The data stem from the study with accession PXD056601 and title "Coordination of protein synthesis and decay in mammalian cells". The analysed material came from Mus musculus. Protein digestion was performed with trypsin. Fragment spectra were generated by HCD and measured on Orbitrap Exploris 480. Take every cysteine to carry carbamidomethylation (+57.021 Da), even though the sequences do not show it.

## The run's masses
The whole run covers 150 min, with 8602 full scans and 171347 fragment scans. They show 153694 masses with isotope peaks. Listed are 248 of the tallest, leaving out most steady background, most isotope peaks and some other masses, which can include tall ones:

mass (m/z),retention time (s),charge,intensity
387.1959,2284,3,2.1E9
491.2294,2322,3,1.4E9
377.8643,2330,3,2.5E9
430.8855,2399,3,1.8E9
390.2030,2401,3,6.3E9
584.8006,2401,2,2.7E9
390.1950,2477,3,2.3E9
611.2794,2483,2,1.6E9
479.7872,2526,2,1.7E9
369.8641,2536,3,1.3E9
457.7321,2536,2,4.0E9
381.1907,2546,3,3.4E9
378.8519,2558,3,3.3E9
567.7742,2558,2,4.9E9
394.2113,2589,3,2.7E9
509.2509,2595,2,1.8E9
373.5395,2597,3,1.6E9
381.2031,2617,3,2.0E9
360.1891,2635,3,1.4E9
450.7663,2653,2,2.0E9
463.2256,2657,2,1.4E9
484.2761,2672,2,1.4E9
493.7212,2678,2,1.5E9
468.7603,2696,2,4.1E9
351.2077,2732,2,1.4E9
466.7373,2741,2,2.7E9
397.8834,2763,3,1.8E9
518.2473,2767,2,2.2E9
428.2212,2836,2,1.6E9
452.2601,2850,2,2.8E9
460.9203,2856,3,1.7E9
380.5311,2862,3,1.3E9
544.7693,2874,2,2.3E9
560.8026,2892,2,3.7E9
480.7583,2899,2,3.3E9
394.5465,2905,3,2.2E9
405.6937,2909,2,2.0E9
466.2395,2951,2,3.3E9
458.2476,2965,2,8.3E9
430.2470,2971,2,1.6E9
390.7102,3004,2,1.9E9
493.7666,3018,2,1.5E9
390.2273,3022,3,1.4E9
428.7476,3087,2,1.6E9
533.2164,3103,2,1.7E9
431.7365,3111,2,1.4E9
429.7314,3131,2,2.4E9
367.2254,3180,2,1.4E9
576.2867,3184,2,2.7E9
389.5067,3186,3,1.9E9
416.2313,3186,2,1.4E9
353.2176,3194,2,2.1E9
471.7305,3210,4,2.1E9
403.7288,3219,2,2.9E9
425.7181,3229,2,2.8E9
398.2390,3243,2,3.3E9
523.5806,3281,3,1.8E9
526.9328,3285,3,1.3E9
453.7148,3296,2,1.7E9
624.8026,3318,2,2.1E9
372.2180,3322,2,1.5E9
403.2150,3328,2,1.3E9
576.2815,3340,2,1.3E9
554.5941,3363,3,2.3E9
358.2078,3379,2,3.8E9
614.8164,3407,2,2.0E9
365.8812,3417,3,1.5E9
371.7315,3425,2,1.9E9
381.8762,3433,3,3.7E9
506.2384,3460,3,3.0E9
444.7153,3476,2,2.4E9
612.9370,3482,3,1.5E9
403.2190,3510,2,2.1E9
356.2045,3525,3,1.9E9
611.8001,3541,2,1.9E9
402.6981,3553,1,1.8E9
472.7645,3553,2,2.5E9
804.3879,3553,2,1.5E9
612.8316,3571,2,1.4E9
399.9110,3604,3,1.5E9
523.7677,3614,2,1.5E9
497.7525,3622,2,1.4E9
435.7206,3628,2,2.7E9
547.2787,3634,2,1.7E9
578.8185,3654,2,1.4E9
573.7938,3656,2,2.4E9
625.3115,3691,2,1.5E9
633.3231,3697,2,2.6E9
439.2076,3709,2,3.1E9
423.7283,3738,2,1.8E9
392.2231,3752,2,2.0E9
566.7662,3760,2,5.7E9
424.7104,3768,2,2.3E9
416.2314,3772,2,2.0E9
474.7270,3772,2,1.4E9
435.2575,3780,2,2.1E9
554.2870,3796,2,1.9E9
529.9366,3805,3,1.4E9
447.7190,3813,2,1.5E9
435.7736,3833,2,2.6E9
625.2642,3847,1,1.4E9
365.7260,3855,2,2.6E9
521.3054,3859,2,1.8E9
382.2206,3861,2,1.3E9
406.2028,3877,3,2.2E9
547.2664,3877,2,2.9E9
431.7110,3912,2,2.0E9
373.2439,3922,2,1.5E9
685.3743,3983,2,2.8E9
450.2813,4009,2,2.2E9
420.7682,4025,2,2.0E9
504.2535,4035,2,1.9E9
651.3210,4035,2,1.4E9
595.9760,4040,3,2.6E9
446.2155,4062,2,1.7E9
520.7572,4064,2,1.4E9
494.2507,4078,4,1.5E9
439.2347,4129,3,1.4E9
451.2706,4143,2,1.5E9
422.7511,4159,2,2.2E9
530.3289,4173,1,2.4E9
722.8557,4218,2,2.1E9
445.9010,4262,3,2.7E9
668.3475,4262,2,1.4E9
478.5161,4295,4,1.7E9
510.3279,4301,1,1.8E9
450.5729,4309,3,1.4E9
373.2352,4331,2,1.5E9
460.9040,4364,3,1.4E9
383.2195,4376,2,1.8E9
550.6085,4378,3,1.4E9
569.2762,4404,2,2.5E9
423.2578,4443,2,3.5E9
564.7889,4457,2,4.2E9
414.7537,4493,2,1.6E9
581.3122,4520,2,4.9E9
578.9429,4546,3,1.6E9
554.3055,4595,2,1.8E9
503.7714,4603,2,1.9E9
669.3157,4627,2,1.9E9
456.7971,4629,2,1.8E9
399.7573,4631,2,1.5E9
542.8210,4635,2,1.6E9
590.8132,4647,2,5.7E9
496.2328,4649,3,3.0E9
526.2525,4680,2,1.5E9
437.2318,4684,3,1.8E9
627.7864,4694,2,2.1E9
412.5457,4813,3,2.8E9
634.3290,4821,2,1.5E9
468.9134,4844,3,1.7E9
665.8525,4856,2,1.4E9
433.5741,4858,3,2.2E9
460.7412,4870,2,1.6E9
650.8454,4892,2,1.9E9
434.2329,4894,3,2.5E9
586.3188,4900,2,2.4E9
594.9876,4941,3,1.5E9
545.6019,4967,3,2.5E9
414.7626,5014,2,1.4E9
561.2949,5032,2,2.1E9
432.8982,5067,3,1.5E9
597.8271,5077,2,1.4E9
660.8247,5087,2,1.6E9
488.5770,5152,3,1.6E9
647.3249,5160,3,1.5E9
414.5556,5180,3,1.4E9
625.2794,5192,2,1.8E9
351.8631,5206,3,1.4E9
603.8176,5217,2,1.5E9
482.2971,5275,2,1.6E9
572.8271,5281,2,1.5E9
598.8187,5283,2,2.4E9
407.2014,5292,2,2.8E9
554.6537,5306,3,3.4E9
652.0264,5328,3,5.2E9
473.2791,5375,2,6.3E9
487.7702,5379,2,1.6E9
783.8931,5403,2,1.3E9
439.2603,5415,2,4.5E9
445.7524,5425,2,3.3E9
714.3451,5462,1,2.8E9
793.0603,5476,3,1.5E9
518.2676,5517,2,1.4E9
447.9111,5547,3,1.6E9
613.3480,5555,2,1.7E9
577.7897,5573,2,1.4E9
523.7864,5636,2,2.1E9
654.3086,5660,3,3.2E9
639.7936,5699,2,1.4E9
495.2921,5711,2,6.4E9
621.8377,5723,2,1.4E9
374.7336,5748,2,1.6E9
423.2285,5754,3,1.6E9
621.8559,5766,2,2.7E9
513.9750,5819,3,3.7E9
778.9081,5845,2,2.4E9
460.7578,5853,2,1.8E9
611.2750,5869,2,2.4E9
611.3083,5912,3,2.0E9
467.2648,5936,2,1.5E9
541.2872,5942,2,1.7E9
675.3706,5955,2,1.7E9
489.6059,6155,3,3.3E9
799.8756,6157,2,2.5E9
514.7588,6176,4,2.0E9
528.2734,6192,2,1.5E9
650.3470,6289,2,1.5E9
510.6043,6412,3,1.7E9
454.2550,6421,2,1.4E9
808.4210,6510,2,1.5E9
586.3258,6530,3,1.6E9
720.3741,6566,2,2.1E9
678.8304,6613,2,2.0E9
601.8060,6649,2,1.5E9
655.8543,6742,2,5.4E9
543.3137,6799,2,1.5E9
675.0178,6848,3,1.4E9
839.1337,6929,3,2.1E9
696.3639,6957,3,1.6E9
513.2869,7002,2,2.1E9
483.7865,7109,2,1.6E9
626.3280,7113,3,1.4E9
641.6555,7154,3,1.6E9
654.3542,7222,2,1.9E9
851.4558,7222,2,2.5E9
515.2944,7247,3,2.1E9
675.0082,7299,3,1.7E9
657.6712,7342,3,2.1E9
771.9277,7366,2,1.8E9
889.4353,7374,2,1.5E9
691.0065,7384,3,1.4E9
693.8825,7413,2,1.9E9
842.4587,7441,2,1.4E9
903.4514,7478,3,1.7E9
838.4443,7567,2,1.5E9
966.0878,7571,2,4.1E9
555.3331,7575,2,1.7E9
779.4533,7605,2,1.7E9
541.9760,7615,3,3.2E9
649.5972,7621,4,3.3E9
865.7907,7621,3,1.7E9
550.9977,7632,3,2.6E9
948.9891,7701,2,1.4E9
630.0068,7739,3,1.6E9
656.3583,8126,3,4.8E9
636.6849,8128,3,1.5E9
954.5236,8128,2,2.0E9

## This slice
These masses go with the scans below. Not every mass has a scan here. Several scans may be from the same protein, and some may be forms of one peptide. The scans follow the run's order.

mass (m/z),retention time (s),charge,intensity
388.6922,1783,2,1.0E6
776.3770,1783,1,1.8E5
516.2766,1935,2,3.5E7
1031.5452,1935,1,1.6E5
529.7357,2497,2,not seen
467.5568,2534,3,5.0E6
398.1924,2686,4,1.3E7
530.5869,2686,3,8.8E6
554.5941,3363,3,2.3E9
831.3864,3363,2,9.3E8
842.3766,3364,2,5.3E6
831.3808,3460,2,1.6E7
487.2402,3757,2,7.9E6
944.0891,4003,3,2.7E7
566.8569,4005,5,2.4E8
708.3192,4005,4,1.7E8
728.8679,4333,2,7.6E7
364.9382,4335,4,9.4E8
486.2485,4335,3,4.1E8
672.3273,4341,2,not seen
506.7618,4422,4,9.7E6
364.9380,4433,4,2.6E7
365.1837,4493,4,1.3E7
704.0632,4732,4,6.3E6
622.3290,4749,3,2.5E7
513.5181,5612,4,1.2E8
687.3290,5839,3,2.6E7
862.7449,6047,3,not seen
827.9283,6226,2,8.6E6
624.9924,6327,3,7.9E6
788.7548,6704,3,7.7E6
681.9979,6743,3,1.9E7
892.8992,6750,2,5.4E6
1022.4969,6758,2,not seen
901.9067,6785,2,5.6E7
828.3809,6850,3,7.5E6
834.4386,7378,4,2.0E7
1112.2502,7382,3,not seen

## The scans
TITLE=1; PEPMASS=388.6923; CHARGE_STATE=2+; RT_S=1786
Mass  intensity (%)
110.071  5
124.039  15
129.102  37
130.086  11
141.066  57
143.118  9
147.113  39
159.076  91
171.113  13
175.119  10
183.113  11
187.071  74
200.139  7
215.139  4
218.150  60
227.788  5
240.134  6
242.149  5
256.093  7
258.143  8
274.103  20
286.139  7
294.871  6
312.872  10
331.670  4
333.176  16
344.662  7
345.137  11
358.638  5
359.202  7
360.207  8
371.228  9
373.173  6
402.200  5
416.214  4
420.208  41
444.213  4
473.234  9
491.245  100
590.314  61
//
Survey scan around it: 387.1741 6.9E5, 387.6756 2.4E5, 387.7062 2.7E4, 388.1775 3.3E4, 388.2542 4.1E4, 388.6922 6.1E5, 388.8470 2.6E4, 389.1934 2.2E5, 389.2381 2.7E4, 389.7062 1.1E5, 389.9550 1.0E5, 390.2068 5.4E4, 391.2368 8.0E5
Marked peaks:
147.113	y(1) +K
218.150	y(2) +A
333.176	y(3) +D
420.208	y(4) +S
491.245	y(5) +A
590.314	y(6) +V
187.071	b(2) +GE
286.139	b(3) +V
444.213	b(5) +AS
129.102	y(1)-H2O
130.086	y(1)-NH3
200.139	y(2)-H2O
402.200	y(4)-H2O
473.234	y(5)-H2O
159.076	a(2)
258.143	a(3)
416.214	a(5)
143.118	internal VA-CO
171.113	internal VA
256.093	internal ASD-H2O
274.103	internal ASD
345.137	internal ASDA
373.173	internal VASD
Candidate peptides: {"GEVASDAK": "99%"}

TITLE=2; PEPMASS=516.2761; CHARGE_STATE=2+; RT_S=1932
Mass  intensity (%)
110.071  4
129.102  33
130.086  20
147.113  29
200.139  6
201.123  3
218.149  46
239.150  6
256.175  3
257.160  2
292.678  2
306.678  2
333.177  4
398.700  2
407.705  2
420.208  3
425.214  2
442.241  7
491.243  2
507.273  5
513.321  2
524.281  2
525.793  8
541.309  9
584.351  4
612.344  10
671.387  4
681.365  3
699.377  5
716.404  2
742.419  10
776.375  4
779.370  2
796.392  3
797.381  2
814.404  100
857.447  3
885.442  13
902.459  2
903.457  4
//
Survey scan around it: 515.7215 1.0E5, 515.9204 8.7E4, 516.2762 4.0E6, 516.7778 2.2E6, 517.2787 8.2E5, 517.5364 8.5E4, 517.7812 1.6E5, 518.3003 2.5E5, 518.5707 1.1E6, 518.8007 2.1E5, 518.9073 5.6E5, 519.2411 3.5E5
Relative to scan 1, the neutral mass is about 255.17 Da heavier. Shared peaks include scan 1's y(1), y(2), y(3), y(4) and y(5). Moved by the same mass: scan 1's b(2) to 442.241 (b(4) here), b(3) to 541.309 (b(5) here), b(5) to 699.377 (b(7) here).
Marked peaks:
147.113	y(1) +K
218.149	y(2) +A
333.177	y(3) +D
420.208	y(4) +S
491.243	y(5) +A
776.375	y(8) +GEV
256.175	b(2) +VR
442.241	b(4) +GE
541.309	b(5) +V
612.344	b(6) +A
306.678	b(6)++
699.377	b(7) +S
814.404	b(8) +D
407.705	b(8)++
885.442	b(9) +A
129.102	y(1)-H2O
130.086	y(1)-NH3
200.139	y(2)-H2O
201.123	y(2)-NH3
239.150	b(2)-NH3
425.214	b(4)-NH3
524.281	b(5)-NH3
681.365	b(7)-H2O
796.392	b(8)-H2O
797.381	b(8)-NH3
398.700	b(8)-H2O++
584.351	a(6)
671.387	a(7)
857.447	a(9)
507.273	parent-H2O++
Candidate peptides: {"VRGEVASDAK": "99%"}

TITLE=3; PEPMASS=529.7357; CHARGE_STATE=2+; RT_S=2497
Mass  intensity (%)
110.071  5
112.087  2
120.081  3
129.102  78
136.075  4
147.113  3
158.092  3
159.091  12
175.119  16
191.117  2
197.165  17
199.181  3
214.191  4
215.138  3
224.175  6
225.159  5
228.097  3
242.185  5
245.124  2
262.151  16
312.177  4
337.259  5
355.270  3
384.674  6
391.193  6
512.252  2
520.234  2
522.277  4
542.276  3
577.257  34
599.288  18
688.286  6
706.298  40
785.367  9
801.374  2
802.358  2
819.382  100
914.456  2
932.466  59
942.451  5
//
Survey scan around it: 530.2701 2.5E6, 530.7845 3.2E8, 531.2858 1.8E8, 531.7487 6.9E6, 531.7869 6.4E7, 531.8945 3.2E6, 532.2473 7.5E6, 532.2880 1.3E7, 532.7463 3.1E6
Marked peaks:
175.119	y(1) +R
312.177	y(2) +H
599.288	y(5) +GTE
785.367	y(6) +W
158.092	y(1)-NH3
384.674	y(6)-NH3++
110.071	Imm-H
112.087	Imm-R-NH3
159.091	Imm-W
Candidate peptides: {"DGTWGTEHR": "90%"}

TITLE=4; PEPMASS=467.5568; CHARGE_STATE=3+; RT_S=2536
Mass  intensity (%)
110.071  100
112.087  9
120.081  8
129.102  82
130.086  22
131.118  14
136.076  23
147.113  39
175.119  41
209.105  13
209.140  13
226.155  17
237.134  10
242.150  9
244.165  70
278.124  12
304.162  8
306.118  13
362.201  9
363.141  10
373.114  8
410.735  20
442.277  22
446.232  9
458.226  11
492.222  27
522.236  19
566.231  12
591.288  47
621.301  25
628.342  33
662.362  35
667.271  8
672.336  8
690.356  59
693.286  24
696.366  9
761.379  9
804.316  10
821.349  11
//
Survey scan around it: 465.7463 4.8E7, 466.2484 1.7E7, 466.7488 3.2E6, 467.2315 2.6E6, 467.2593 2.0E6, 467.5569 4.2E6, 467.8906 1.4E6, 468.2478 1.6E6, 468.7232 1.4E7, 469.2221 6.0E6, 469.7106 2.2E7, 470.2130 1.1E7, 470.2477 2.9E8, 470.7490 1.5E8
Marked peaks:
147.113	y(1) +K
362.201	y(3) +NT
522.236	y(4) +C
621.301	y(5) +V
209.105	b(2) +AH
566.231	b(6)
667.271	b(7) +T
129.102	y(1)-H2O
130.086	y(1)-NH3
363.141	b(4)-H2O
110.071	Imm-H
Candidate peptides: {"AHGDANTIVCNTK": "99%"}

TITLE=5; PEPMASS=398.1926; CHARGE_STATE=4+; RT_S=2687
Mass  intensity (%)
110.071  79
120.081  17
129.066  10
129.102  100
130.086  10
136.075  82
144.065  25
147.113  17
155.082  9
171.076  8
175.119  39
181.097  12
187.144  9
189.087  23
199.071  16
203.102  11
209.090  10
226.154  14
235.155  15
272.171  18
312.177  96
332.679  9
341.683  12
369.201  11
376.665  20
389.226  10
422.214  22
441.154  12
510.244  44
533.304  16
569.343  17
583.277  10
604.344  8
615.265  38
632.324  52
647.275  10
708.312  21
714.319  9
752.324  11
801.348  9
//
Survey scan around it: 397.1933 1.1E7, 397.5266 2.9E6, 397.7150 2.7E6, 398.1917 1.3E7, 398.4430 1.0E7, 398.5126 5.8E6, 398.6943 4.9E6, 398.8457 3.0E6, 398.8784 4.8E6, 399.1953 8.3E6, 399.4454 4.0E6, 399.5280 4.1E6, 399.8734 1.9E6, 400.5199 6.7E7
Marked peaks:
175.119	y(1) +R
312.177	y(2) +H
615.265	y(5) +GMD
752.324	y(6) +H
376.665	y(6)++
510.244	y(9)++ +PGL
199.071	b(2)-H2O
189.087	a(2)
155.082	internal PG
226.154	internal PK
441.154	internal HGMD
110.071	Imm-H
Candidate peptides: {"DTEPKPGLHGMDHR": "90%"}

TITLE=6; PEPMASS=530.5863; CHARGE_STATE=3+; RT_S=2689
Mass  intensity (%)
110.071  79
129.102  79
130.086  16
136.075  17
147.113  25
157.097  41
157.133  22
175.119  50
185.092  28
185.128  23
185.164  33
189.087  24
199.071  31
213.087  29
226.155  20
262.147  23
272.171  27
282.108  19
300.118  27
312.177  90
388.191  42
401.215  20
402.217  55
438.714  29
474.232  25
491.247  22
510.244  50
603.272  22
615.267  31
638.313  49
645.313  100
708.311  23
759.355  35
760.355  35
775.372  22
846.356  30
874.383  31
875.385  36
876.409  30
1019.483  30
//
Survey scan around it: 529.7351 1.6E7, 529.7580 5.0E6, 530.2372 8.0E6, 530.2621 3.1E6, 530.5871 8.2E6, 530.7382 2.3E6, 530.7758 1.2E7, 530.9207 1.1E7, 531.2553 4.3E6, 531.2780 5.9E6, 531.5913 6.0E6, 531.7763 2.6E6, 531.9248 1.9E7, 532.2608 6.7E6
Same neutral mass as scan 5, in a different charge state and at about the same time. Shared peaks include that scan's y(1), y(2), y(5) and y(9)++.
Marked peaks:
175.119	y(1) +R
312.177	y(2) +H
615.267	y(5) +GMD
1019.483	y(9)
510.244	y(9)++
199.071	b(2)-H2O
189.087	a(2)
110.071	Imm-H
Candidate peptides: {"DTEPKPGLHGMDHR": "90%"}
Apparently also in the isolation window: SPDNPMNQR (2+, m/z 529.74): b(2) 185.092, b(3) 300.118, y(5) 645.313, y(6) 759.355, y(7) 874.383

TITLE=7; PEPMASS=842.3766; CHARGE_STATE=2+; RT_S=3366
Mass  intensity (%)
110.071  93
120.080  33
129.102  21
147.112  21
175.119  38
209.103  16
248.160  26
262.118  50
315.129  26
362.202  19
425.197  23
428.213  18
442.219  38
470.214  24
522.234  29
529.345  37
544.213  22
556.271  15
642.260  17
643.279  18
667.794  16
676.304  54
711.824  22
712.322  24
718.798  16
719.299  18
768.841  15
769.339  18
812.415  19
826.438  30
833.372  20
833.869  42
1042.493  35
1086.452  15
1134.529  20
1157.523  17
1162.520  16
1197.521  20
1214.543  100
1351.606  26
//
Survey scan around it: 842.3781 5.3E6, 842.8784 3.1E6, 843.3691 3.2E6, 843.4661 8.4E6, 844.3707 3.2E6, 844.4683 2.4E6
Marked peaks: -
Candidate peptides: no reliable match

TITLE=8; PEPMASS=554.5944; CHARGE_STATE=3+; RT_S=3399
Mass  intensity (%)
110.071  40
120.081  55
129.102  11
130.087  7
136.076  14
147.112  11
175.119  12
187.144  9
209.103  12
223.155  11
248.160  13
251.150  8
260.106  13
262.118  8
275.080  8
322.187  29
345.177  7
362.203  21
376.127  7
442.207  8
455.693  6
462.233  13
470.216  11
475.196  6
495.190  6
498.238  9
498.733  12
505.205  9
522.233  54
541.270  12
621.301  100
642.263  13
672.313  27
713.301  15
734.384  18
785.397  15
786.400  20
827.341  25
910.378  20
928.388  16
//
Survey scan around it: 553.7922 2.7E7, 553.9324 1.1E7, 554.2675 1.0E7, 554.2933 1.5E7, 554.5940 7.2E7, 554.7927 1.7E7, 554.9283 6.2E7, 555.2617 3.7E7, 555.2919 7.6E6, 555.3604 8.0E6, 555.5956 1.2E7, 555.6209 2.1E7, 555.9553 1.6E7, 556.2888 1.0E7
Against scan 4, this peptide measures about 261.11 Da heavier. The peaks in common include scan 4's y(1), y(3), y(4) and y(5). Moved by the same mass: that scan's b(2) to 470.216 (b(4) here), b(6) to 827.341 (b(8) here), b(7) to 928.388 (b(9) here).
Marked peaks:
147.112	y(1) +K
248.160	y(2) +T
362.203	y(3) +N
522.233	y(4) +C
621.301	y(5) +V
734.384	y(6) +I
262.118	b(2) +FN
470.216	b(4) +AH
642.263	b(6) +GD
713.301	b(7) +A
827.341	b(8) +N
928.388	b(9) +T
129.102	y(1)-H2O
130.087	y(1)-NH3
345.177	y(3)-NH3
505.205	y(4)-NH3
910.378	b(9)-H2O
455.693	b(9)-H2O++
209.103	internal AH
260.106	internal VC
275.080	internal CN
376.127	internal CNT
475.196	internal VCNT
110.071	Imm-H
120.081	Imm-F
Candidate peptides: {"FNAHGDANTIVCNTK": "99%"}

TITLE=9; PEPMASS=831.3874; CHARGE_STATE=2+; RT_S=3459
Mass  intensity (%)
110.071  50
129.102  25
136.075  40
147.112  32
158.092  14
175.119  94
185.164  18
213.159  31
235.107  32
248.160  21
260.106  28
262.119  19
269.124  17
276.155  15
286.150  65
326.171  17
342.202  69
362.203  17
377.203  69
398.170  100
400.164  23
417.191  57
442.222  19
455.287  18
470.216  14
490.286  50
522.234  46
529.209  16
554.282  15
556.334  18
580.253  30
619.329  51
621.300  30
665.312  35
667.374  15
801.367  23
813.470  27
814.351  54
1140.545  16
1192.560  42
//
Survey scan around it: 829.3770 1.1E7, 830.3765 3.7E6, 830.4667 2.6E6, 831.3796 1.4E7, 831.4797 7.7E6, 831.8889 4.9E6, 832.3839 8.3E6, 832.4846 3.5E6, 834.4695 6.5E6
Same neutral mass as scan 8, at another charge. Shared peaks include that scan's b(2), b(4), y(1), y(2), y(3), y(4) and y(5).
Marked peaks:
147.112	y(1) +K
248.160	y(2) +T
362.203	y(3) +N
522.234	y(4) +C
621.300	y(5) +V
1192.560	y(11)
665.312	y(12)++ +H
262.119	b(2) +FN
470.216	b(4) +AH
1140.545	b(11)
129.102	y(1)-H2O
442.222	a(4)
110.071	Imm-H
Candidate peptides: {"FNAHGDANTIVCNTK": "99%"}

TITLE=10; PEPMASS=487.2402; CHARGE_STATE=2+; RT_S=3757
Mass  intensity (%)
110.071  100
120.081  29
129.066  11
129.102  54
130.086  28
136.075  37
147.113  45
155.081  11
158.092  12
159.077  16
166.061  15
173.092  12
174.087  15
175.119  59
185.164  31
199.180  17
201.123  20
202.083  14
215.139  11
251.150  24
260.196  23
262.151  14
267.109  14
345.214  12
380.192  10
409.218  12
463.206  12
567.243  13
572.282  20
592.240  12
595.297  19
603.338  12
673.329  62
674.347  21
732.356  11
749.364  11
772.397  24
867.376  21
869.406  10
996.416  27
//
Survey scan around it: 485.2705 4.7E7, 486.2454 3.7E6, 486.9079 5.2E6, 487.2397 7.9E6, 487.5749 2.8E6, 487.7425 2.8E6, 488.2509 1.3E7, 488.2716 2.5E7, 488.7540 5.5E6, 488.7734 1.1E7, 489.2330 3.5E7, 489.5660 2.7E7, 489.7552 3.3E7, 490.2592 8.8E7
Marked peaks:
175.119	y(1) +R
409.218	y(3) +SF
572.282	y(4) +Y
673.329	y(5) +T
772.397	y(6) +V
202.083	b(2) +NS
158.092	y(1)-NH3
174.087	a(2)
120.081	Imm-F
136.075	Imm-Y
Candidate peptides: {"NSVTYSFR": "99%"}

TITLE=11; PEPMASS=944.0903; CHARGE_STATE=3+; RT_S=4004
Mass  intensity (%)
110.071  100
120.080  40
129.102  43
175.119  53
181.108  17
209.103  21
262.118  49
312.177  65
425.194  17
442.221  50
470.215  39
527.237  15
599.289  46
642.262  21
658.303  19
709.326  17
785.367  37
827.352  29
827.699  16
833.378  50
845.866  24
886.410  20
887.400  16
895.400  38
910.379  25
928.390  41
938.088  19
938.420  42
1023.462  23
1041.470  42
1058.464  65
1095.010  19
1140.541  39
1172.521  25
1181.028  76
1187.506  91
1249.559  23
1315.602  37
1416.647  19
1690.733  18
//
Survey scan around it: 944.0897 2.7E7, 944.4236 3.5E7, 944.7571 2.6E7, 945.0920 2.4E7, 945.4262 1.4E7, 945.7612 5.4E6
Against scan 8, this peptide measures about 1168.49 Da heavier. Shared peaks include that scan's b(2), b(4), b(6) and b(9). Shifted by that mass: that scan's y(1) to 1315.602 (y(11) here), y(2) to 1416.647 (y(12) here), y(4) to 1690.733 (y(14) here).
Marked peaks:
175.119	y(1) +R
312.177	y(2) +H
599.289	y(5) +GTE
785.367	y(6) +W
886.410	y(7) +T
1058.464	y(9) +DG
1187.506	y(10) +E
1315.602	y(11) +K
658.303	y(11)++
1416.647	y(12) +T
1690.733	y(14) +CN
845.866	y(14)++
895.400	y(15)++ +V
1095.010	y(19)++
1181.028	y(21)++ +GD
1249.559	y(22)++ +H
833.378	y(22)+++
262.118	b(2) +FN
470.215	b(4) +AH
527.237	b(5) +G
642.262	b(6) +D
928.390	b(9) +ANT
1041.470	b(10) +I
1140.541	b(11) +V
1172.521	y(21)-NH3++
910.379	b(9)-H2O
442.221	a(4)
938.088	parent-H2O+++
938.420	parent-NH3+++
181.108	internal AH-CO
209.103	internal AH
110.071	Imm-H
120.080	Imm-F
Candidate peptides: {"FNAHGDANTIVCNTKEDGTWGTEHR": "99%"}

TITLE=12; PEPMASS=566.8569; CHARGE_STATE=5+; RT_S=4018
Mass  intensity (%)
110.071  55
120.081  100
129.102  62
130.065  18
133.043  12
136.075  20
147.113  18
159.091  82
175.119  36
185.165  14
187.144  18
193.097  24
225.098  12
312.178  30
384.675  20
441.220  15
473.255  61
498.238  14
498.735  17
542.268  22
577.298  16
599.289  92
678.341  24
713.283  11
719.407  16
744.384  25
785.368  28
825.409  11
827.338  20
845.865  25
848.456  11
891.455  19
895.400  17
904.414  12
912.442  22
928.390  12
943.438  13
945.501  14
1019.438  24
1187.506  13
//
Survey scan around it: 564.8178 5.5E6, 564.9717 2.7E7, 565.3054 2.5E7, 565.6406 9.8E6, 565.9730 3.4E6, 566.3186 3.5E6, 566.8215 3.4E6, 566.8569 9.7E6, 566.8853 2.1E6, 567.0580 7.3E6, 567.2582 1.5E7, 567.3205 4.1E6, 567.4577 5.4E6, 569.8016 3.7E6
The same neutral mass as scan 11, at another charge and at about the same time. Shared peaks include that scan's b(9), y(1), y(2), y(5), y(6), y(10), y(14)++ and y(15)++.
Marked peaks:
175.119	y(1) +R
312.178	y(2) +H
441.220	y(3) +E
542.268	y(4) +T
599.289	y(5) +G
785.368	y(6) +W
943.438	y(8) +GT
1187.506	y(10) +ED
845.865	y(14)++
895.400	y(15)++ +V
827.338	b(8)
928.390	b(9) +T
384.675	y(6)-NH3++
110.071	Imm-H
120.081	Imm-F
133.043	Imm-C(cam)
159.091	Imm-W
Candidate peptides: {"FNAHGDANTIVCNTKEDGTWGTEHR": "99%"}

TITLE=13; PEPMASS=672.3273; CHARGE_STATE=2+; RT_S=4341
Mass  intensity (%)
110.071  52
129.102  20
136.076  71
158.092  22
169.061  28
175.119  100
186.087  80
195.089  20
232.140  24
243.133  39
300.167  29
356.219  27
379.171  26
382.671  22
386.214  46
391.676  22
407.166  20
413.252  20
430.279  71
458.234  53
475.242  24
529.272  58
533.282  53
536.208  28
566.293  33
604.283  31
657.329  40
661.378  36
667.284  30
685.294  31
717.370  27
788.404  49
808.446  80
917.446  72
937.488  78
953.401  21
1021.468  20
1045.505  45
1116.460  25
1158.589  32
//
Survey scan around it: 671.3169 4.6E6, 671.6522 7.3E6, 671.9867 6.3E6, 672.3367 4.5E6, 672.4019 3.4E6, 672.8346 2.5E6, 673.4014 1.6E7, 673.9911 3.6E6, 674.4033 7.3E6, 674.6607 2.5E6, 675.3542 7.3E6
Marked peaks:
175.119	y(1) +R
386.214	y(3) +PN
533.282	y(4) +F
661.378	y(5) +K
808.446	y(6) +F
937.488	y(7) +E
566.293	y(9)++ +GH
407.166	b(4)
536.208	b(5) +E
158.092	y(1)-NH3
379.171	a(4)
110.071	Imm-H
Candidate peptides: {"PDGHEFKFPNR": "99%"}

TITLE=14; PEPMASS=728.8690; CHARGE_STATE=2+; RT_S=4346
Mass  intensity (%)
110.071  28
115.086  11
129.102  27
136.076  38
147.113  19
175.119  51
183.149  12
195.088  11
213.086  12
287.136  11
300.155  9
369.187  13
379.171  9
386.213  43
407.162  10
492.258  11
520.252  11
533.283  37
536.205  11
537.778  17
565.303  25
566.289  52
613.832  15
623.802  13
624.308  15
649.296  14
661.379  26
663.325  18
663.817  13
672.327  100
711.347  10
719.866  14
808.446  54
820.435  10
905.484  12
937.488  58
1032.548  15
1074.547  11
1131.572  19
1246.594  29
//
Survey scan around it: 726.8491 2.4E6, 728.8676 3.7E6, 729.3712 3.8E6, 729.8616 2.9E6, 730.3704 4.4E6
Relative to scan 13, the neutral mass is about 113.08 Da heavier. The peaks in common include scan 13's y(1), y(3), y(4), y(5), y(6), y(7) and y(9)++. Shifted by that mass: scan 13's b(4) to 520.252 (b(5) here), b(5) to 649.296 (b(6) here).
Marked peaks:
175.119	y(1) +R
386.213	y(3) +PN
533.283	y(4) +F
661.379	y(5) +K
808.446	y(6) +F
937.488	y(7) +E
1074.547	y(8) +H
537.778	y(8)++
1131.572	y(9) +G
566.289	y(9)++
1246.594	y(10) +D
623.802	y(10)++
672.327	y(11)++ +P
520.252	b(5)
649.296	b(6) +E
369.187	y(3)-NH3
663.325	y(11)-H2O++
663.817	y(11)-NH3++
183.149	a(2)
492.258	a(5)
719.866	parent-H2O++
195.088	internal GH
213.086	internal PD
110.071	Imm-H
624.308	y(10)++ isotope
Candidate peptides: {"LPDGHEFKFPNR": "99%"}

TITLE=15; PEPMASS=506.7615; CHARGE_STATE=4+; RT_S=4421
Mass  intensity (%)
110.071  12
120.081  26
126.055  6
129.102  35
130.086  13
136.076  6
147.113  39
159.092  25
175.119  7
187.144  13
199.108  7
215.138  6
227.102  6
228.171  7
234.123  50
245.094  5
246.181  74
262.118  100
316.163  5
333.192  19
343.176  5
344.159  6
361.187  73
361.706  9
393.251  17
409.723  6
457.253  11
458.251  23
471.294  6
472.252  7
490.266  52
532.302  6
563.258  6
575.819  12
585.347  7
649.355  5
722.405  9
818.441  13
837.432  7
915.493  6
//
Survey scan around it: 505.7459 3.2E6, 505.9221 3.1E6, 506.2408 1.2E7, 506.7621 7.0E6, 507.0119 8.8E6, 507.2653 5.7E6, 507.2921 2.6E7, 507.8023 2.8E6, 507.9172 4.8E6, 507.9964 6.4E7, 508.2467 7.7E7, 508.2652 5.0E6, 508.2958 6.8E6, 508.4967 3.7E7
Marked peaks:
175.119	y(1) +R
457.253	y(4) +GQP
585.347	y(5) +K
722.405	y(6) +H
361.706	y(6)++
837.432	y(7) +D
532.302	y(9)++ +LL
575.819	y(10)++ +S
649.355	y(11)++ +F
110.071	Imm-H
120.081	Imm-F
Candidate peptides: {"QAAVGQGDFSLLDHKGQPR": "90%"}

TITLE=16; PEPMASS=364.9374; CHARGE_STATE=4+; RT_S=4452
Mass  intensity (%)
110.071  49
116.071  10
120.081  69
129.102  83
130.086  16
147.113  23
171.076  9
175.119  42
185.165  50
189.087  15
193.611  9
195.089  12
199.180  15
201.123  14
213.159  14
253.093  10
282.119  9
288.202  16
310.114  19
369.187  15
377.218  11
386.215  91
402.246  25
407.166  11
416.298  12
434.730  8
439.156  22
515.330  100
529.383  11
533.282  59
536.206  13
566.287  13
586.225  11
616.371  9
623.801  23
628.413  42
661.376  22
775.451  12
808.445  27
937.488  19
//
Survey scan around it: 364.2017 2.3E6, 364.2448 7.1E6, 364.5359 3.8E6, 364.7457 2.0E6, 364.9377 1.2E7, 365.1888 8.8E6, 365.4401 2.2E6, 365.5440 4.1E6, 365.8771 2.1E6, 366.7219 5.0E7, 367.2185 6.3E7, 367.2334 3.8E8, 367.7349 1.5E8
Same neutral mass as scan 14, at another charge, but 2 min later. Recurring here: scan 14's y(1), y(3), y(4), y(5), y(6), y(7), y(9)++ and y(10)++.
Marked peaks:
175.119	y(1) +R
386.215	y(3) +PN
193.611	y(3)++
533.282	y(4) +F
661.376	y(5) +K
808.445	y(6) +F
937.488	y(7) +E
566.287	y(9)++ +GH
623.801	y(10)++ +D
369.187	y(3)-NH3
195.089	internal GH
310.114	internal DGH
407.166	internal PDGH
439.156	internal DGHE
536.206	internal PDGHE
110.071	Imm-H
120.081	Imm-F
Candidate peptides: {"LPDGHEFKFPNR": "99%"}

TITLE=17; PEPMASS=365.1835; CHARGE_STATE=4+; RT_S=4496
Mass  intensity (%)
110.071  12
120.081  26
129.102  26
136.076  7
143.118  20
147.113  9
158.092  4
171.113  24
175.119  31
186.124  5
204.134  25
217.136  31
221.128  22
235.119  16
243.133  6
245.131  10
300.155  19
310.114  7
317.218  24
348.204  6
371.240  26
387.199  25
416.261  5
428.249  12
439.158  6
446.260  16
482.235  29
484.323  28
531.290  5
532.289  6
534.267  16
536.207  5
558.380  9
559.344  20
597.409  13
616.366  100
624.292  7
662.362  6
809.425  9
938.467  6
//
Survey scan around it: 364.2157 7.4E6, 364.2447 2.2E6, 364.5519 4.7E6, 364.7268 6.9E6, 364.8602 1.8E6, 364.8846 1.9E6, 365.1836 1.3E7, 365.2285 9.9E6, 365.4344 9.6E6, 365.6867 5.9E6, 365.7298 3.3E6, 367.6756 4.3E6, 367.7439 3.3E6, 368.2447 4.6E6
Compared with scan 14, this peptide measures about 0.98 Da heavier. The peaks in common include that scan's y(1). Shifted by that mass: scan 14's y(3) to 387.199, y(4) to 534.267, y(5) to 662.362, y(6) to 809.425, y(7) to 938.467.
Marked peaks:
175.119	y(1) +R
387.199	y(3) +PN[+0.9840]
534.267	y(4) +F
662.362	y(5) +K
809.425	y(6) +F
938.467	y(7) +E
624.292	y(10)++ +DGH
158.092	y(1)-NH3
310.114	internal DGH
439.158	internal DGHE
536.207	internal PDGHE
110.071	Imm-H
120.081	Imm-F
Candidate peptides: {"LPDGHEFKFPN[+0.9840]R": "98%"}

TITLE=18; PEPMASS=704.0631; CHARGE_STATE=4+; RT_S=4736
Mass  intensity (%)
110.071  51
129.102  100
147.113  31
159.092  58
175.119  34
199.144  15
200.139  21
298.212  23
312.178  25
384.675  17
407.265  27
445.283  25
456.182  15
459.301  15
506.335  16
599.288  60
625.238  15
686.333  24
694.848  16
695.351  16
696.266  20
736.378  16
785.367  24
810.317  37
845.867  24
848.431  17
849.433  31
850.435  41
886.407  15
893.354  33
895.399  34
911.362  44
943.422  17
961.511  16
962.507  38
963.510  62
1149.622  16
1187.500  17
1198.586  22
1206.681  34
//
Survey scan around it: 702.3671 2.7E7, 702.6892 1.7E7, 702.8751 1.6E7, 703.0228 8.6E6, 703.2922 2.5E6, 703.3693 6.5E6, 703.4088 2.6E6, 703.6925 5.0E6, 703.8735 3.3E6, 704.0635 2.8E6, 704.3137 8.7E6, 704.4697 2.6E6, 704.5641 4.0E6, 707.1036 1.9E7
Relative to scan 12, this peptide measures about 17.02 Da lighter. Recurring here: scan 12's y(1), y(2), y(5), y(6), y(8), y(10), y(14)++ and y(15)++. Moved by the same mass: that scan's b(8) to 810.317, b(9) to 911.362.
Marked peaks:
175.119	y(1) +R
312.178	y(2) +H
599.288	y(5) +GTE
785.367	y(6) +W
886.407	y(7) +T
943.422	y(8) +G
1187.500	y(10) +ED
845.867	y(14)++
895.399	y(15)++ +V
625.238	b(6)
696.266	b(7) +A
810.317	b(8) +N
911.362	b(9) +T
456.182	b(9)++
384.675	y(6)-NH3++
893.354	b(9)-H2O
110.071	Imm-H
159.092	Imm-W
Candidate peptides: {"FN[-17.0265]AHGDANTIVCNTKEDGTWGTEHR": "65%"}

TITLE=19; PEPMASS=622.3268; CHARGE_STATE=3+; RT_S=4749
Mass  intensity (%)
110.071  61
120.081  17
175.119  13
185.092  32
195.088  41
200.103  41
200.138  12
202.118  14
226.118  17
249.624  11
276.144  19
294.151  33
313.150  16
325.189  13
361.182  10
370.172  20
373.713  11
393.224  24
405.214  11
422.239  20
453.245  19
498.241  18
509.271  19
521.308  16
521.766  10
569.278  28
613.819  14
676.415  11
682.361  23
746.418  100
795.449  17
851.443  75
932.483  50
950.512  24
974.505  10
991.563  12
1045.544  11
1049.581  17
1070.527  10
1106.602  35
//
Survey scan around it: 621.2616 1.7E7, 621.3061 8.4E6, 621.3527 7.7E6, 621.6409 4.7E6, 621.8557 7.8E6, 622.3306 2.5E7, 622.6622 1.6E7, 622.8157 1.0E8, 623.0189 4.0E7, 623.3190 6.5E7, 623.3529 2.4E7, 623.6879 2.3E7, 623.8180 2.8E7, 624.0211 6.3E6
Marked peaks: -
Candidate peptides: not identified
A peptide near this m/z would explain some peaks: HGVVPLATYMR (2+, m/z 622.33): y(1) 175.119, b(2) 195.088, b(4) 393.224, y(7) 851.443, y(8) 950.512, y(9) 1049.581, y(10) 1106.602

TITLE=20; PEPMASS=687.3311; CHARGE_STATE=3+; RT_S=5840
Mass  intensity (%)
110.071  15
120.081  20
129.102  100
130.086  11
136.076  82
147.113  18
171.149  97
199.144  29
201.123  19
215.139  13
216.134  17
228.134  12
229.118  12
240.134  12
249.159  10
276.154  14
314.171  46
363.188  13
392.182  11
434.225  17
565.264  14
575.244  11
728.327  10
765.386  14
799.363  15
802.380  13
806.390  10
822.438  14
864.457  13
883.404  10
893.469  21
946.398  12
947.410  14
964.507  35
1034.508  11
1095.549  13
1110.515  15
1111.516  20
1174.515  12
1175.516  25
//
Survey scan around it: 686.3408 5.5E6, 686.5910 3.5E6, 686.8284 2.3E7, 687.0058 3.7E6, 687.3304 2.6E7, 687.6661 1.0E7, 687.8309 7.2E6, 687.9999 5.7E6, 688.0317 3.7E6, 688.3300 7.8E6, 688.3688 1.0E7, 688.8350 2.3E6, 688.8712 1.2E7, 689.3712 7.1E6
Marked peaks:
147.113	y(1) +K
822.438	y(7)
893.469	y(8) +A
964.507	y(9) +A
1095.549	y(10) +M
228.134	b(2) +LN
575.244	b(5) +M[+15.9949]EA
802.380	b(7) +IN
129.102	y(1)-H2O
130.086	y(1)-NH3
120.081	Imm-F
136.076	Imm-Y
Candidate peptides: {"LNM[+15.9949]EAINYMAADGDFKIK": "90%"}
Apparently also in the isolation window: VVDLM[+15.9949]AYMASKE (2+, m/z 686.83): b(2) 199.144, y(2) 276.154, b(3) 314.171, y(3) 363.188, y(4) 434.225, y(5) 565.264, y(6) 728.327, y(7) 799.363, y(8) 946.398, y(10) 1174.515

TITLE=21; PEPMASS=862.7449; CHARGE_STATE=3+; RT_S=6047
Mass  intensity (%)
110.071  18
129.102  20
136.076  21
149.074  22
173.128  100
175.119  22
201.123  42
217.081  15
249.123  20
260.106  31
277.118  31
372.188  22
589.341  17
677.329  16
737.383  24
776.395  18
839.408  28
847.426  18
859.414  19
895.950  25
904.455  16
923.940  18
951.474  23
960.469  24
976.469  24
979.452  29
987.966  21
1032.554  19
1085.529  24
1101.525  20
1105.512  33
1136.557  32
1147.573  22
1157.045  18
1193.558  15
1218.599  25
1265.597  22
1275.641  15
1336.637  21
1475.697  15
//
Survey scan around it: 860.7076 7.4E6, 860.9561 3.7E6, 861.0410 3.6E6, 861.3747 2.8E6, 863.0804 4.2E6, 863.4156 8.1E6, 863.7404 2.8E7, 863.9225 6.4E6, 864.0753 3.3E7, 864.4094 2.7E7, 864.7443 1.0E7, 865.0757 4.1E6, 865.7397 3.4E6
Marked peaks:
175.119	y(1) +R
677.329	y(5)
776.395	y(6) +V
904.455	y(7) +Q
1032.554	y(8) +K
1147.573	y(9) +D
1275.641	y(10) +Q
839.408	y(14)++
895.950	y(15)++ +L
960.469	y(16)++ +E
1085.529	y(18)++ +SY
1193.558	y(20)++ +SE
201.123	b(2) +SL
951.474	y(16)-H2O++
173.128	a(2)
217.081	internal SE
372.188	internal QDK
136.076	Imm-Y
Candidate peptides: {"SLSESYELSSDLQDKQVEMLER": "99%"}
Apparently also in the isolation window: MQQNIQELEEQLEEEESARQK (3+, m/z 863.74): b(2) 260.106, y(5) 589.341, y(7) 847.426, y(8) 976.469, y(9) 1105.512, y(10) 1218.599, y(12) 1475.697

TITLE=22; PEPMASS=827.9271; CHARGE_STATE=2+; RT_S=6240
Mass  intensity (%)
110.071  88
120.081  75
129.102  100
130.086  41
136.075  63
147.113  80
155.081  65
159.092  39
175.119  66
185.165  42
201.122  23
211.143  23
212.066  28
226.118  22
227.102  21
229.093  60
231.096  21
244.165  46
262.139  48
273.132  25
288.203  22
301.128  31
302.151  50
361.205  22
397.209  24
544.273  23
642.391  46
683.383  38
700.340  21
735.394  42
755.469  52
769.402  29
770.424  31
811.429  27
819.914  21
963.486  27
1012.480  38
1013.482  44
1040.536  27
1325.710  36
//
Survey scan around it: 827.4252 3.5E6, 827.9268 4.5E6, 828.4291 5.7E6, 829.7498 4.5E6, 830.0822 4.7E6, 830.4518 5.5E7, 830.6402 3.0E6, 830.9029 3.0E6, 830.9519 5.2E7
Marked peaks:
147.113	y(1) +K
755.469	y(7)
1325.710	y(12)
229.093	b(2) +NN
129.102	y(1)-H2O
130.086	y(1)-NH3
212.066	b(2)-NH3
302.151	a(3)
397.209	internal PADL
Candidate peptides: {"NNTPECLAPADLLVK": "90%"}

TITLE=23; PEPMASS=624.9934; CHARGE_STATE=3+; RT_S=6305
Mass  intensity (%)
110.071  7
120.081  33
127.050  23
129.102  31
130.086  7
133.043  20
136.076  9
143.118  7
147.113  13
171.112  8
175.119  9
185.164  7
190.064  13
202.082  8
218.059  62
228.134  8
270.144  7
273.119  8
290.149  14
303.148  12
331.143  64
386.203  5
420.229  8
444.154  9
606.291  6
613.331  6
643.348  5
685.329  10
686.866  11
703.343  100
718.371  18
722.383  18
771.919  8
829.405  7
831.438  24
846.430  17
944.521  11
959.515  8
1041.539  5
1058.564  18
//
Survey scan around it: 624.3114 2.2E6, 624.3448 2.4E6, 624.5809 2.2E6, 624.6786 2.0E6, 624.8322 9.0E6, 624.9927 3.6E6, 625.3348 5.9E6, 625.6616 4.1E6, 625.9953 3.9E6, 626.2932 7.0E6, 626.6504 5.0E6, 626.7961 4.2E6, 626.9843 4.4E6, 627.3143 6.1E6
Marked peaks:
147.113	y(1) +K
420.229	y(3) +CL
606.291	y(5) +GE
703.343	y(6) +P
831.438	y(7) +K
944.521	y(8) +L
1058.564	y(9) +N
643.348	y(11)++ +NL
686.866	y(12)++ +S
722.383	y(13)++ +A
771.919	y(14)++ +V
218.059	b(2) +CG
331.143	b(3) +L
129.102	y(1)-H2O
130.086	y(1)-NH3
685.329	y(6)-H2O
1041.539	y(9)-NH3
718.371	b(14)-H2O++
133.043	a(1)
190.064	a(2)
303.148	a(3)
143.118	internal GL-CO
171.112	internal GL
202.082	internal SN
228.134	internal NL
273.119	internal ASN
386.203	internal ASNL
444.154	internal PGEC
Candidate peptides: {"CGLVASNLNLKPGECLK": "99%"}

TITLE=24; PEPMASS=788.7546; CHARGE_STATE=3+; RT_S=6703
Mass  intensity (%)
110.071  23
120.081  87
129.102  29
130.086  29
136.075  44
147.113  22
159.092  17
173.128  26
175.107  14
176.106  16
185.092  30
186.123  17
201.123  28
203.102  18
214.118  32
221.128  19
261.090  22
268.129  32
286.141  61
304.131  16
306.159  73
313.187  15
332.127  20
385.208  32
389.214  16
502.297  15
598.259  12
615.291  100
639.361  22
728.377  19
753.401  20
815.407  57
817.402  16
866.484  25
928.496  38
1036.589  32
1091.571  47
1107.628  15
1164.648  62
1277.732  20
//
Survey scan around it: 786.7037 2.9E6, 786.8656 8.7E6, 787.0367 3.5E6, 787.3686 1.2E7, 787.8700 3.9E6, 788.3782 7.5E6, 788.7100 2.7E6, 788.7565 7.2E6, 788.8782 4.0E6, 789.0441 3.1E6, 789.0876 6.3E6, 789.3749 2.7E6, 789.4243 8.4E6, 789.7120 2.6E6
Marked peaks:
147.113	y(1) +K
389.214	y(3) +NQ
639.361	y(5) +HL
753.401	y(6) +N
866.484	y(7) +L
1036.589	y(9) +GI
1107.628	y(10) +A
1164.648	y(11) +G
1277.732	y(12) +L
203.102	b(2) +TT
129.102	y(1)-H2O
130.086	y(1)-NH3
185.092	b(2)-H2O
286.141	b(3)-H2O
385.208	b(4)-H2O
175.107	a(2)
313.187	internal VVN
110.071	Imm-H
Candidate peptides: {"TTTVVNVEGDALGAGILNHLNQK": "99%"}
Apparently also in the isolation window: FSSYYLSLPPDMR (2+, m/z 788.37): y(2) 306.159, y(5) 615.291, y(6) 728.377, y(7) 815.407, y(8) 928.496

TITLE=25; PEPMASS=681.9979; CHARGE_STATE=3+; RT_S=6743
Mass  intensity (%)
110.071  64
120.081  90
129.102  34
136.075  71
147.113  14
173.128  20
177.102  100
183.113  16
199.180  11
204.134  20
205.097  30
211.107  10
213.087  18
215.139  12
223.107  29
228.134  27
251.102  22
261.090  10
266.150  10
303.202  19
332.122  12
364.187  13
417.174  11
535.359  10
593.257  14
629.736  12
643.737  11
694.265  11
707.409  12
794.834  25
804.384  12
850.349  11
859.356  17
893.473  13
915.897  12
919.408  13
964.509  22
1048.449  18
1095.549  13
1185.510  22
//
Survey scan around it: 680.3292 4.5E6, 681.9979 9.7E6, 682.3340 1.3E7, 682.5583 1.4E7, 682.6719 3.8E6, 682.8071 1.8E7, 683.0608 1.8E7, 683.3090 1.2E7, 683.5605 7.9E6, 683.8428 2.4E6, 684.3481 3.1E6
Compared with scan 20, the neutral mass is about 16.00 Da lighter. Recurring here: scan 20's b(2), y(1), y(8), y(9) and y(10).
Marked peaks:
147.113	y(1) +K
535.359	y(4) +FKI
707.409	y(6) +GD
893.473	y(8) +AD
964.509	y(9) +A
1095.549	y(10) +M
228.134	b(2) +LN
129.102	y(1)-H2O
211.107	b(2)-NH3
120.081	Imm-F
136.075	Imm-Y
Candidate peptides: {"LNMEAINYMAADGDFKIK": "90%"}
Apparently also in the isolation window: GFETVSYLLEGGSMAHEDFCGHVGK (4+, m/z 682.56): y(2) 204.134, b(2) 205.097, y(3) 303.202, y(7) 804.384, y(8) 919.408, y(9) 1048.449, y(10) 1185.510

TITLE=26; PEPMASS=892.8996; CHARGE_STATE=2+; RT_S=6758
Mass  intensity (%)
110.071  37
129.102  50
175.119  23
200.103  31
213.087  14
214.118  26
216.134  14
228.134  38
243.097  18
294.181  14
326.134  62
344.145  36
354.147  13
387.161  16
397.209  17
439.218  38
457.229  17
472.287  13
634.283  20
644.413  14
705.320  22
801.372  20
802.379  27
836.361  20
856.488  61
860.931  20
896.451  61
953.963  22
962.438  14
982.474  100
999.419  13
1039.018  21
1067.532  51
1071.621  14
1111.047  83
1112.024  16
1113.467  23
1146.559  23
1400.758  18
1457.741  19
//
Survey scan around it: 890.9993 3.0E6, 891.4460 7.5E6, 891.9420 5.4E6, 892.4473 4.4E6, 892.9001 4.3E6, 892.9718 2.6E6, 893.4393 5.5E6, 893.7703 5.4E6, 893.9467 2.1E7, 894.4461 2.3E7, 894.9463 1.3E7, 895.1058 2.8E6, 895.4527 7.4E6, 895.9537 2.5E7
Marked peaks:
294.181	y(2) +FK
634.283	y(6)
705.320	y(7) +A
836.361	y(8) +M
999.419	y(9) +Y
1113.467	y(10) +N
228.134	b(2) +LN
129.102	y(1)-H2O
Candidate peptides: {"LNMEAINYMAAD[-18.0106]GDFK": "20%", "LNMEAINYMAADGD[-18.0106]FK": "20%"}

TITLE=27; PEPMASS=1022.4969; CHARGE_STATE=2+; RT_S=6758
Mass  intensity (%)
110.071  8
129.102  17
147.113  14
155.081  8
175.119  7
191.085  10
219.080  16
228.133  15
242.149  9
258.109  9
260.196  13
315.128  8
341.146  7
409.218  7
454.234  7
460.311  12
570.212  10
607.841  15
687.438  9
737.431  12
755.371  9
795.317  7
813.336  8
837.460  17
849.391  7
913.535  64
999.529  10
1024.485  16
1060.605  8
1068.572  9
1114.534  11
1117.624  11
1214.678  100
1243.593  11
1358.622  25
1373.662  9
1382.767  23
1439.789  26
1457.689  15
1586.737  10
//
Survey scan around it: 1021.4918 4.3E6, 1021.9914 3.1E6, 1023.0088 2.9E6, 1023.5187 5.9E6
Marked peaks:
147.113	y(1) +K
260.196	y(2) +I
228.133	b(2) +LN
129.102	y(1)-H2O
Candidate peptides: {"LNMEAINYMAADGDFKIK": "60%"}
Apparently also in the isolation window: GSSTGSEGPAPGFPENLSLLK (2+, m/z 1023.02): y(4) 460.311, y(6) 687.438, y(8) 913.535, y(9) 1060.605, y(10) 1117.624, y(11) 1214.678, y(13) 1382.767, y(14) 1439.789

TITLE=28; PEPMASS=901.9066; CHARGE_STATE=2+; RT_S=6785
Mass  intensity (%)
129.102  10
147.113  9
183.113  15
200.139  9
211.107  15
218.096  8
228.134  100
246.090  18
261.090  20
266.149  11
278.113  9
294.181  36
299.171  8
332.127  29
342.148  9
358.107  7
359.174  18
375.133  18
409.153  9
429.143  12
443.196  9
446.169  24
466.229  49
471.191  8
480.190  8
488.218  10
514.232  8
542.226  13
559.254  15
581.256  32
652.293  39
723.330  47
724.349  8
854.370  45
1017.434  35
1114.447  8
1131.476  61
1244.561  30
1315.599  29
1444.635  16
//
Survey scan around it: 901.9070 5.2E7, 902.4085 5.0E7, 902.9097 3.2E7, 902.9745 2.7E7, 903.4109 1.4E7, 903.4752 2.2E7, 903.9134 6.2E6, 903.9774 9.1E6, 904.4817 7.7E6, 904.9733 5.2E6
Compared with scan 25, this peptide measures about 241.17 Da lighter. Shared peaks include that scan's b(2) and y(1). Shifted by that mass: scan 25's y(4) to 294.181 (y(2) here), y(6) to 466.229 (y(4) here), y(8) to 652.293 (y(6) here), y(9) to 723.330 (y(7) here), y(10) to 854.370 (y(8) here).
Marked peaks:
147.113	y(1) +K
294.181	y(2) +F
466.229	y(4) +GD
581.256	y(5) +D
652.293	y(6) +A
723.330	y(7) +A
854.370	y(8) +M
1017.434	y(9) +Y
1131.476	y(10) +N
1244.561	y(11) +I
1315.599	y(12) +A
1444.635	y(13) +E
228.134	b(2) +LN
359.174	b(3) +M
488.218	b(4) +E
559.254	b(5) +A
129.102	y(1)-H2O
1114.447	y(10)-NH3
211.107	b(2)-NH3
342.148	b(3)-NH3
471.191	b(4)-NH3
542.226	b(5)-NH3
200.139	a(2)
218.096	internal NM-CO
246.090	internal NM
261.090	internal ME
278.113	internal NY
299.171	internal AIN
332.127	internal MEA
375.133	internal NME
409.153	internal NYM
446.169	internal NMEA
480.190	internal NYMA
Candidate peptides: {"LNMEAINYMAADGDFK": "99%"}

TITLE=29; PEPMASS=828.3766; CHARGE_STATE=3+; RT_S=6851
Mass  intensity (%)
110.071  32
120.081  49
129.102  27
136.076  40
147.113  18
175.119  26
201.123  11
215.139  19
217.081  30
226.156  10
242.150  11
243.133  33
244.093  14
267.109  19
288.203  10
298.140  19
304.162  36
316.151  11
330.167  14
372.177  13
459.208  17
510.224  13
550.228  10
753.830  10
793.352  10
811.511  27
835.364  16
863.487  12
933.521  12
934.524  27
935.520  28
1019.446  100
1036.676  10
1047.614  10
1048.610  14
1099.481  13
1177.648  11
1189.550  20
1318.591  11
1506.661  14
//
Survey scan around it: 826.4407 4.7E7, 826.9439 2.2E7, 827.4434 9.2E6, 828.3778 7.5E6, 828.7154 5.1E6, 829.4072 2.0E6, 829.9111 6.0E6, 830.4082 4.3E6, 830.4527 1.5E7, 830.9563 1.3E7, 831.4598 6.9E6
Marked peaks:
175.119	y(1) +R
304.162	y(2) +E
550.228	y(4) +MD
793.352	y(6) +KD
1019.446	y(8) +PE
510.224	y(8)++
1189.550	y(10) +GI
1318.591	y(11) +E
1506.661	y(13) +GM
753.830	y(13)++
835.364	y(14)++ +Y
217.081	b(2) +TD
330.167	b(3) +I
459.208	b(4) +E
267.109	y(4)-NH3++
215.139	internal IE-CO
243.133	internal IE
372.177	internal ELE
136.076	Imm-Y
Candidate peptides: {"TDIELEIYGMEGIPEKDMDER": "90%"}

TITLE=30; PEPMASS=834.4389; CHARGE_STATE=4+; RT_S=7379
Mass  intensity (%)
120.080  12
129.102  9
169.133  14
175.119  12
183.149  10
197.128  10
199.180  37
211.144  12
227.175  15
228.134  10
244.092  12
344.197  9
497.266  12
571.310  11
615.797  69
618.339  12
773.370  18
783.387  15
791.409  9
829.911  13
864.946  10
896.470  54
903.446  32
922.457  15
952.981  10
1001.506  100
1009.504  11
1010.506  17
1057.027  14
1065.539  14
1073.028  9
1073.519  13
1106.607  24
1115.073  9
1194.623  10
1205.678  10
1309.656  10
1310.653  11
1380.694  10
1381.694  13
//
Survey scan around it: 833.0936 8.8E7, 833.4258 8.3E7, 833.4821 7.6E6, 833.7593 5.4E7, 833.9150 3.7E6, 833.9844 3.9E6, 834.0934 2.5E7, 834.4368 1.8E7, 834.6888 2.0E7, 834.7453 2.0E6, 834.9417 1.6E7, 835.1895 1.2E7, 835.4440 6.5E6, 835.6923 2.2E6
Marked peaks:
175.119	y(1) +R
618.339	y(6)
615.797	y(11)++
773.370	y(14)++ +TVD
829.911	y(15)++ +I
903.446	y(16)++ +F
952.981	y(17)++ +V
1001.506	y(18)++ +P
1065.539	y(19)++ +Q
1115.073	y(20)++ +V
571.310	b(5)
783.387	b(7) +PD
896.470	b(8) +L
497.266	b(9)++ +P
1106.607	b(10) +L
1205.678	b(11) +V
1057.027	y(19)-NH3++
169.133	internal PV-CO
183.149	internal LP-CO
197.128	internal PV
211.144	internal LP
228.134	internal VQ
344.197	internal PVF
120.080	Imm-F
Candidate peptides: {"KLEAEPDLPLVQPVFITVDPERDDVAAMAR": "90%"}

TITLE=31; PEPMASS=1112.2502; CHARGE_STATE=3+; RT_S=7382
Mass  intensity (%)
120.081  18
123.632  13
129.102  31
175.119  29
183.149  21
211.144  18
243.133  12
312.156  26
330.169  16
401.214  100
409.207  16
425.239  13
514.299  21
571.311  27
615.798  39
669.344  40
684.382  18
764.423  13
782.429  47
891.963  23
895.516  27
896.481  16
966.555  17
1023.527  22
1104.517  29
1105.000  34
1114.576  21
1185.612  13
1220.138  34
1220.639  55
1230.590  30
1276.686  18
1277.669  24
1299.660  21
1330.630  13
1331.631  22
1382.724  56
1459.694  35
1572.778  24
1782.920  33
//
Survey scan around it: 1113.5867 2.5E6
Same neutral mass as scan 30, in a different charge state and at about the same time. The peaks in common include that scan's b(5), b(8), y(1) and y(11)++.
Marked peaks:
175.119	y(1) +R
1230.590	y(11)
615.798	y(11)++
1220.138	y(22)++
1276.686	y(23)++ +L
1382.724	y(25)++ +PD
571.311	b(5)
896.481	b(8) +PDL
895.516	b(16)++
425.239	b(4)-NH3
312.156	internal VDP
120.081	Imm-F
1220.639	y(22)++ isotope
Candidate peptides: {"KLEAEPDLPLVQPVFITVDPERDDVAAMAR": "60%"}

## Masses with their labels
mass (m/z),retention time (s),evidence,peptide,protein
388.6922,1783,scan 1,GEVASDAK,Lgals1
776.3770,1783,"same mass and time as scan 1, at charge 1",GEVASDAK,Lgals1
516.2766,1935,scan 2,VRGEVASDAK,Lgals1
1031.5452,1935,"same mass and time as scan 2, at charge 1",VRGEVASDAK,Lgals1
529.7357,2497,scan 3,DGTWGTEHR,Lgals1
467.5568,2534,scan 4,AHGDANTIVCNTK,Lgals1
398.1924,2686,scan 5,DTEPKPGLHGMDHR,Iqsec1
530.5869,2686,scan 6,DTEPKPGLHGMDHR,Iqsec1
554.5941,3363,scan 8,FNAHGDANTIVCNTK,Lgals1
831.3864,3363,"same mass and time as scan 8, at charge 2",FNAHGDANTIVCNTK,Lgals1
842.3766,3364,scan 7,unknown,-
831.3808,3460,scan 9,FNAHGDANTIVCNTK,Lgals1
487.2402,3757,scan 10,NSVTYSFR,Iqsec1
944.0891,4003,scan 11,FNAHGDANTIVCNTKEDGTWGTEHR,Lgals1
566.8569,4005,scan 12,FNAHGDANTIVCNTKEDGTWGTEHR,Lgals1
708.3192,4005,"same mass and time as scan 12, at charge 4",FNAHGDANTIVCNTKEDGTWGTEHR,Lgals1
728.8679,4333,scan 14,LPDGHEFKFPNR,Lgals1
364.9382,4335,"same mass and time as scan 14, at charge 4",LPDGHEFKFPNR,Lgals1
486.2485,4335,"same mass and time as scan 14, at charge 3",LPDGHEFKFPNR,Lgals1
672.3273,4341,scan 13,PDGHEFKFPNR,Lgals1
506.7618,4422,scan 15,QAAVGQGDFSLLDHKGQPR,Sco2
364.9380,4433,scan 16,LPDGHEFKFPNR,Lgals1
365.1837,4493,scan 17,LPDGHEFKFPN[+0.9840]R,Lgals1
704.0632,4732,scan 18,FN[-17.0265]AHGDANTIVCNTKEDGTWGTEHR (uncertain),"Lgals1, if the peptide is right"
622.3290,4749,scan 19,unknown,-
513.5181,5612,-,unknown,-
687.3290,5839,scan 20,LNM[+15.9949]EAINYMAADGDFKIK,Lgals1
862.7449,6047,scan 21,SLSESYELSSDLQDKQVEMLER,Iqsec1
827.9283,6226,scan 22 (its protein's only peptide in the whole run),NNTPECLAPADLLVK,Hmces (rests on one peptide)
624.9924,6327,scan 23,CGLVASNLNLKPGECLK,Lgals1
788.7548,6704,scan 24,TTTVVNVEGDALGAGILNHLNQK,Slc1a4
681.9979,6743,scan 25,LNMEAINYMAADGDFKIK,Lgals1
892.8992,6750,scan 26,LNMEAINYMAAD[-18.0106]GDFK (only a guess),"Lgals1, if the peptide is right"
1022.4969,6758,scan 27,LNMEAINYMAADGDFKIK (uncertain),"Lgals1, if the peptide is right"
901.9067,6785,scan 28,LNMEAINYMAADGDFK,Lgals1
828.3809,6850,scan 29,TDIELEIYGMEGIPEKDMDER,Znf207
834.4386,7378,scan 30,KLEAEPDLPLVQPVFITVDPERDDVAAMAR,Sco2
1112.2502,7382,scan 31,KLEAEPDLPLVQPVFITVDPERDDVAAMAR (uncertain),"Sco2, if the peptide is right"

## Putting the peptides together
- Scans 1, 2, 3, 4, 8, 9, 11, 12, 13, 14, 16, 17, 20, 23, 25 and 28: 11 peptides of Galectin-1 (Lgals1, P16045). These scans cover residues 3-29, 50-74 and 101-130 of its 135 residues. Scans 18, 26 and 27 may belong here too.
- Scans 5, 6, 10 and 21: 3 peptides of IQ motif and SEC7 domain-containing protein 1 (Iqsec1, Q8R0S2). These scans cover residues 104-125, 276-289 and 794-801 of its 961 residues.
- Scans 15 and 30: 2 peptides of Protein SCO2 homolog, mitochondrial (Sco2, Q8VCL2). These scans cover residues 85-103 and 139-168 of its 255 residues. Scan 31 may belong here too.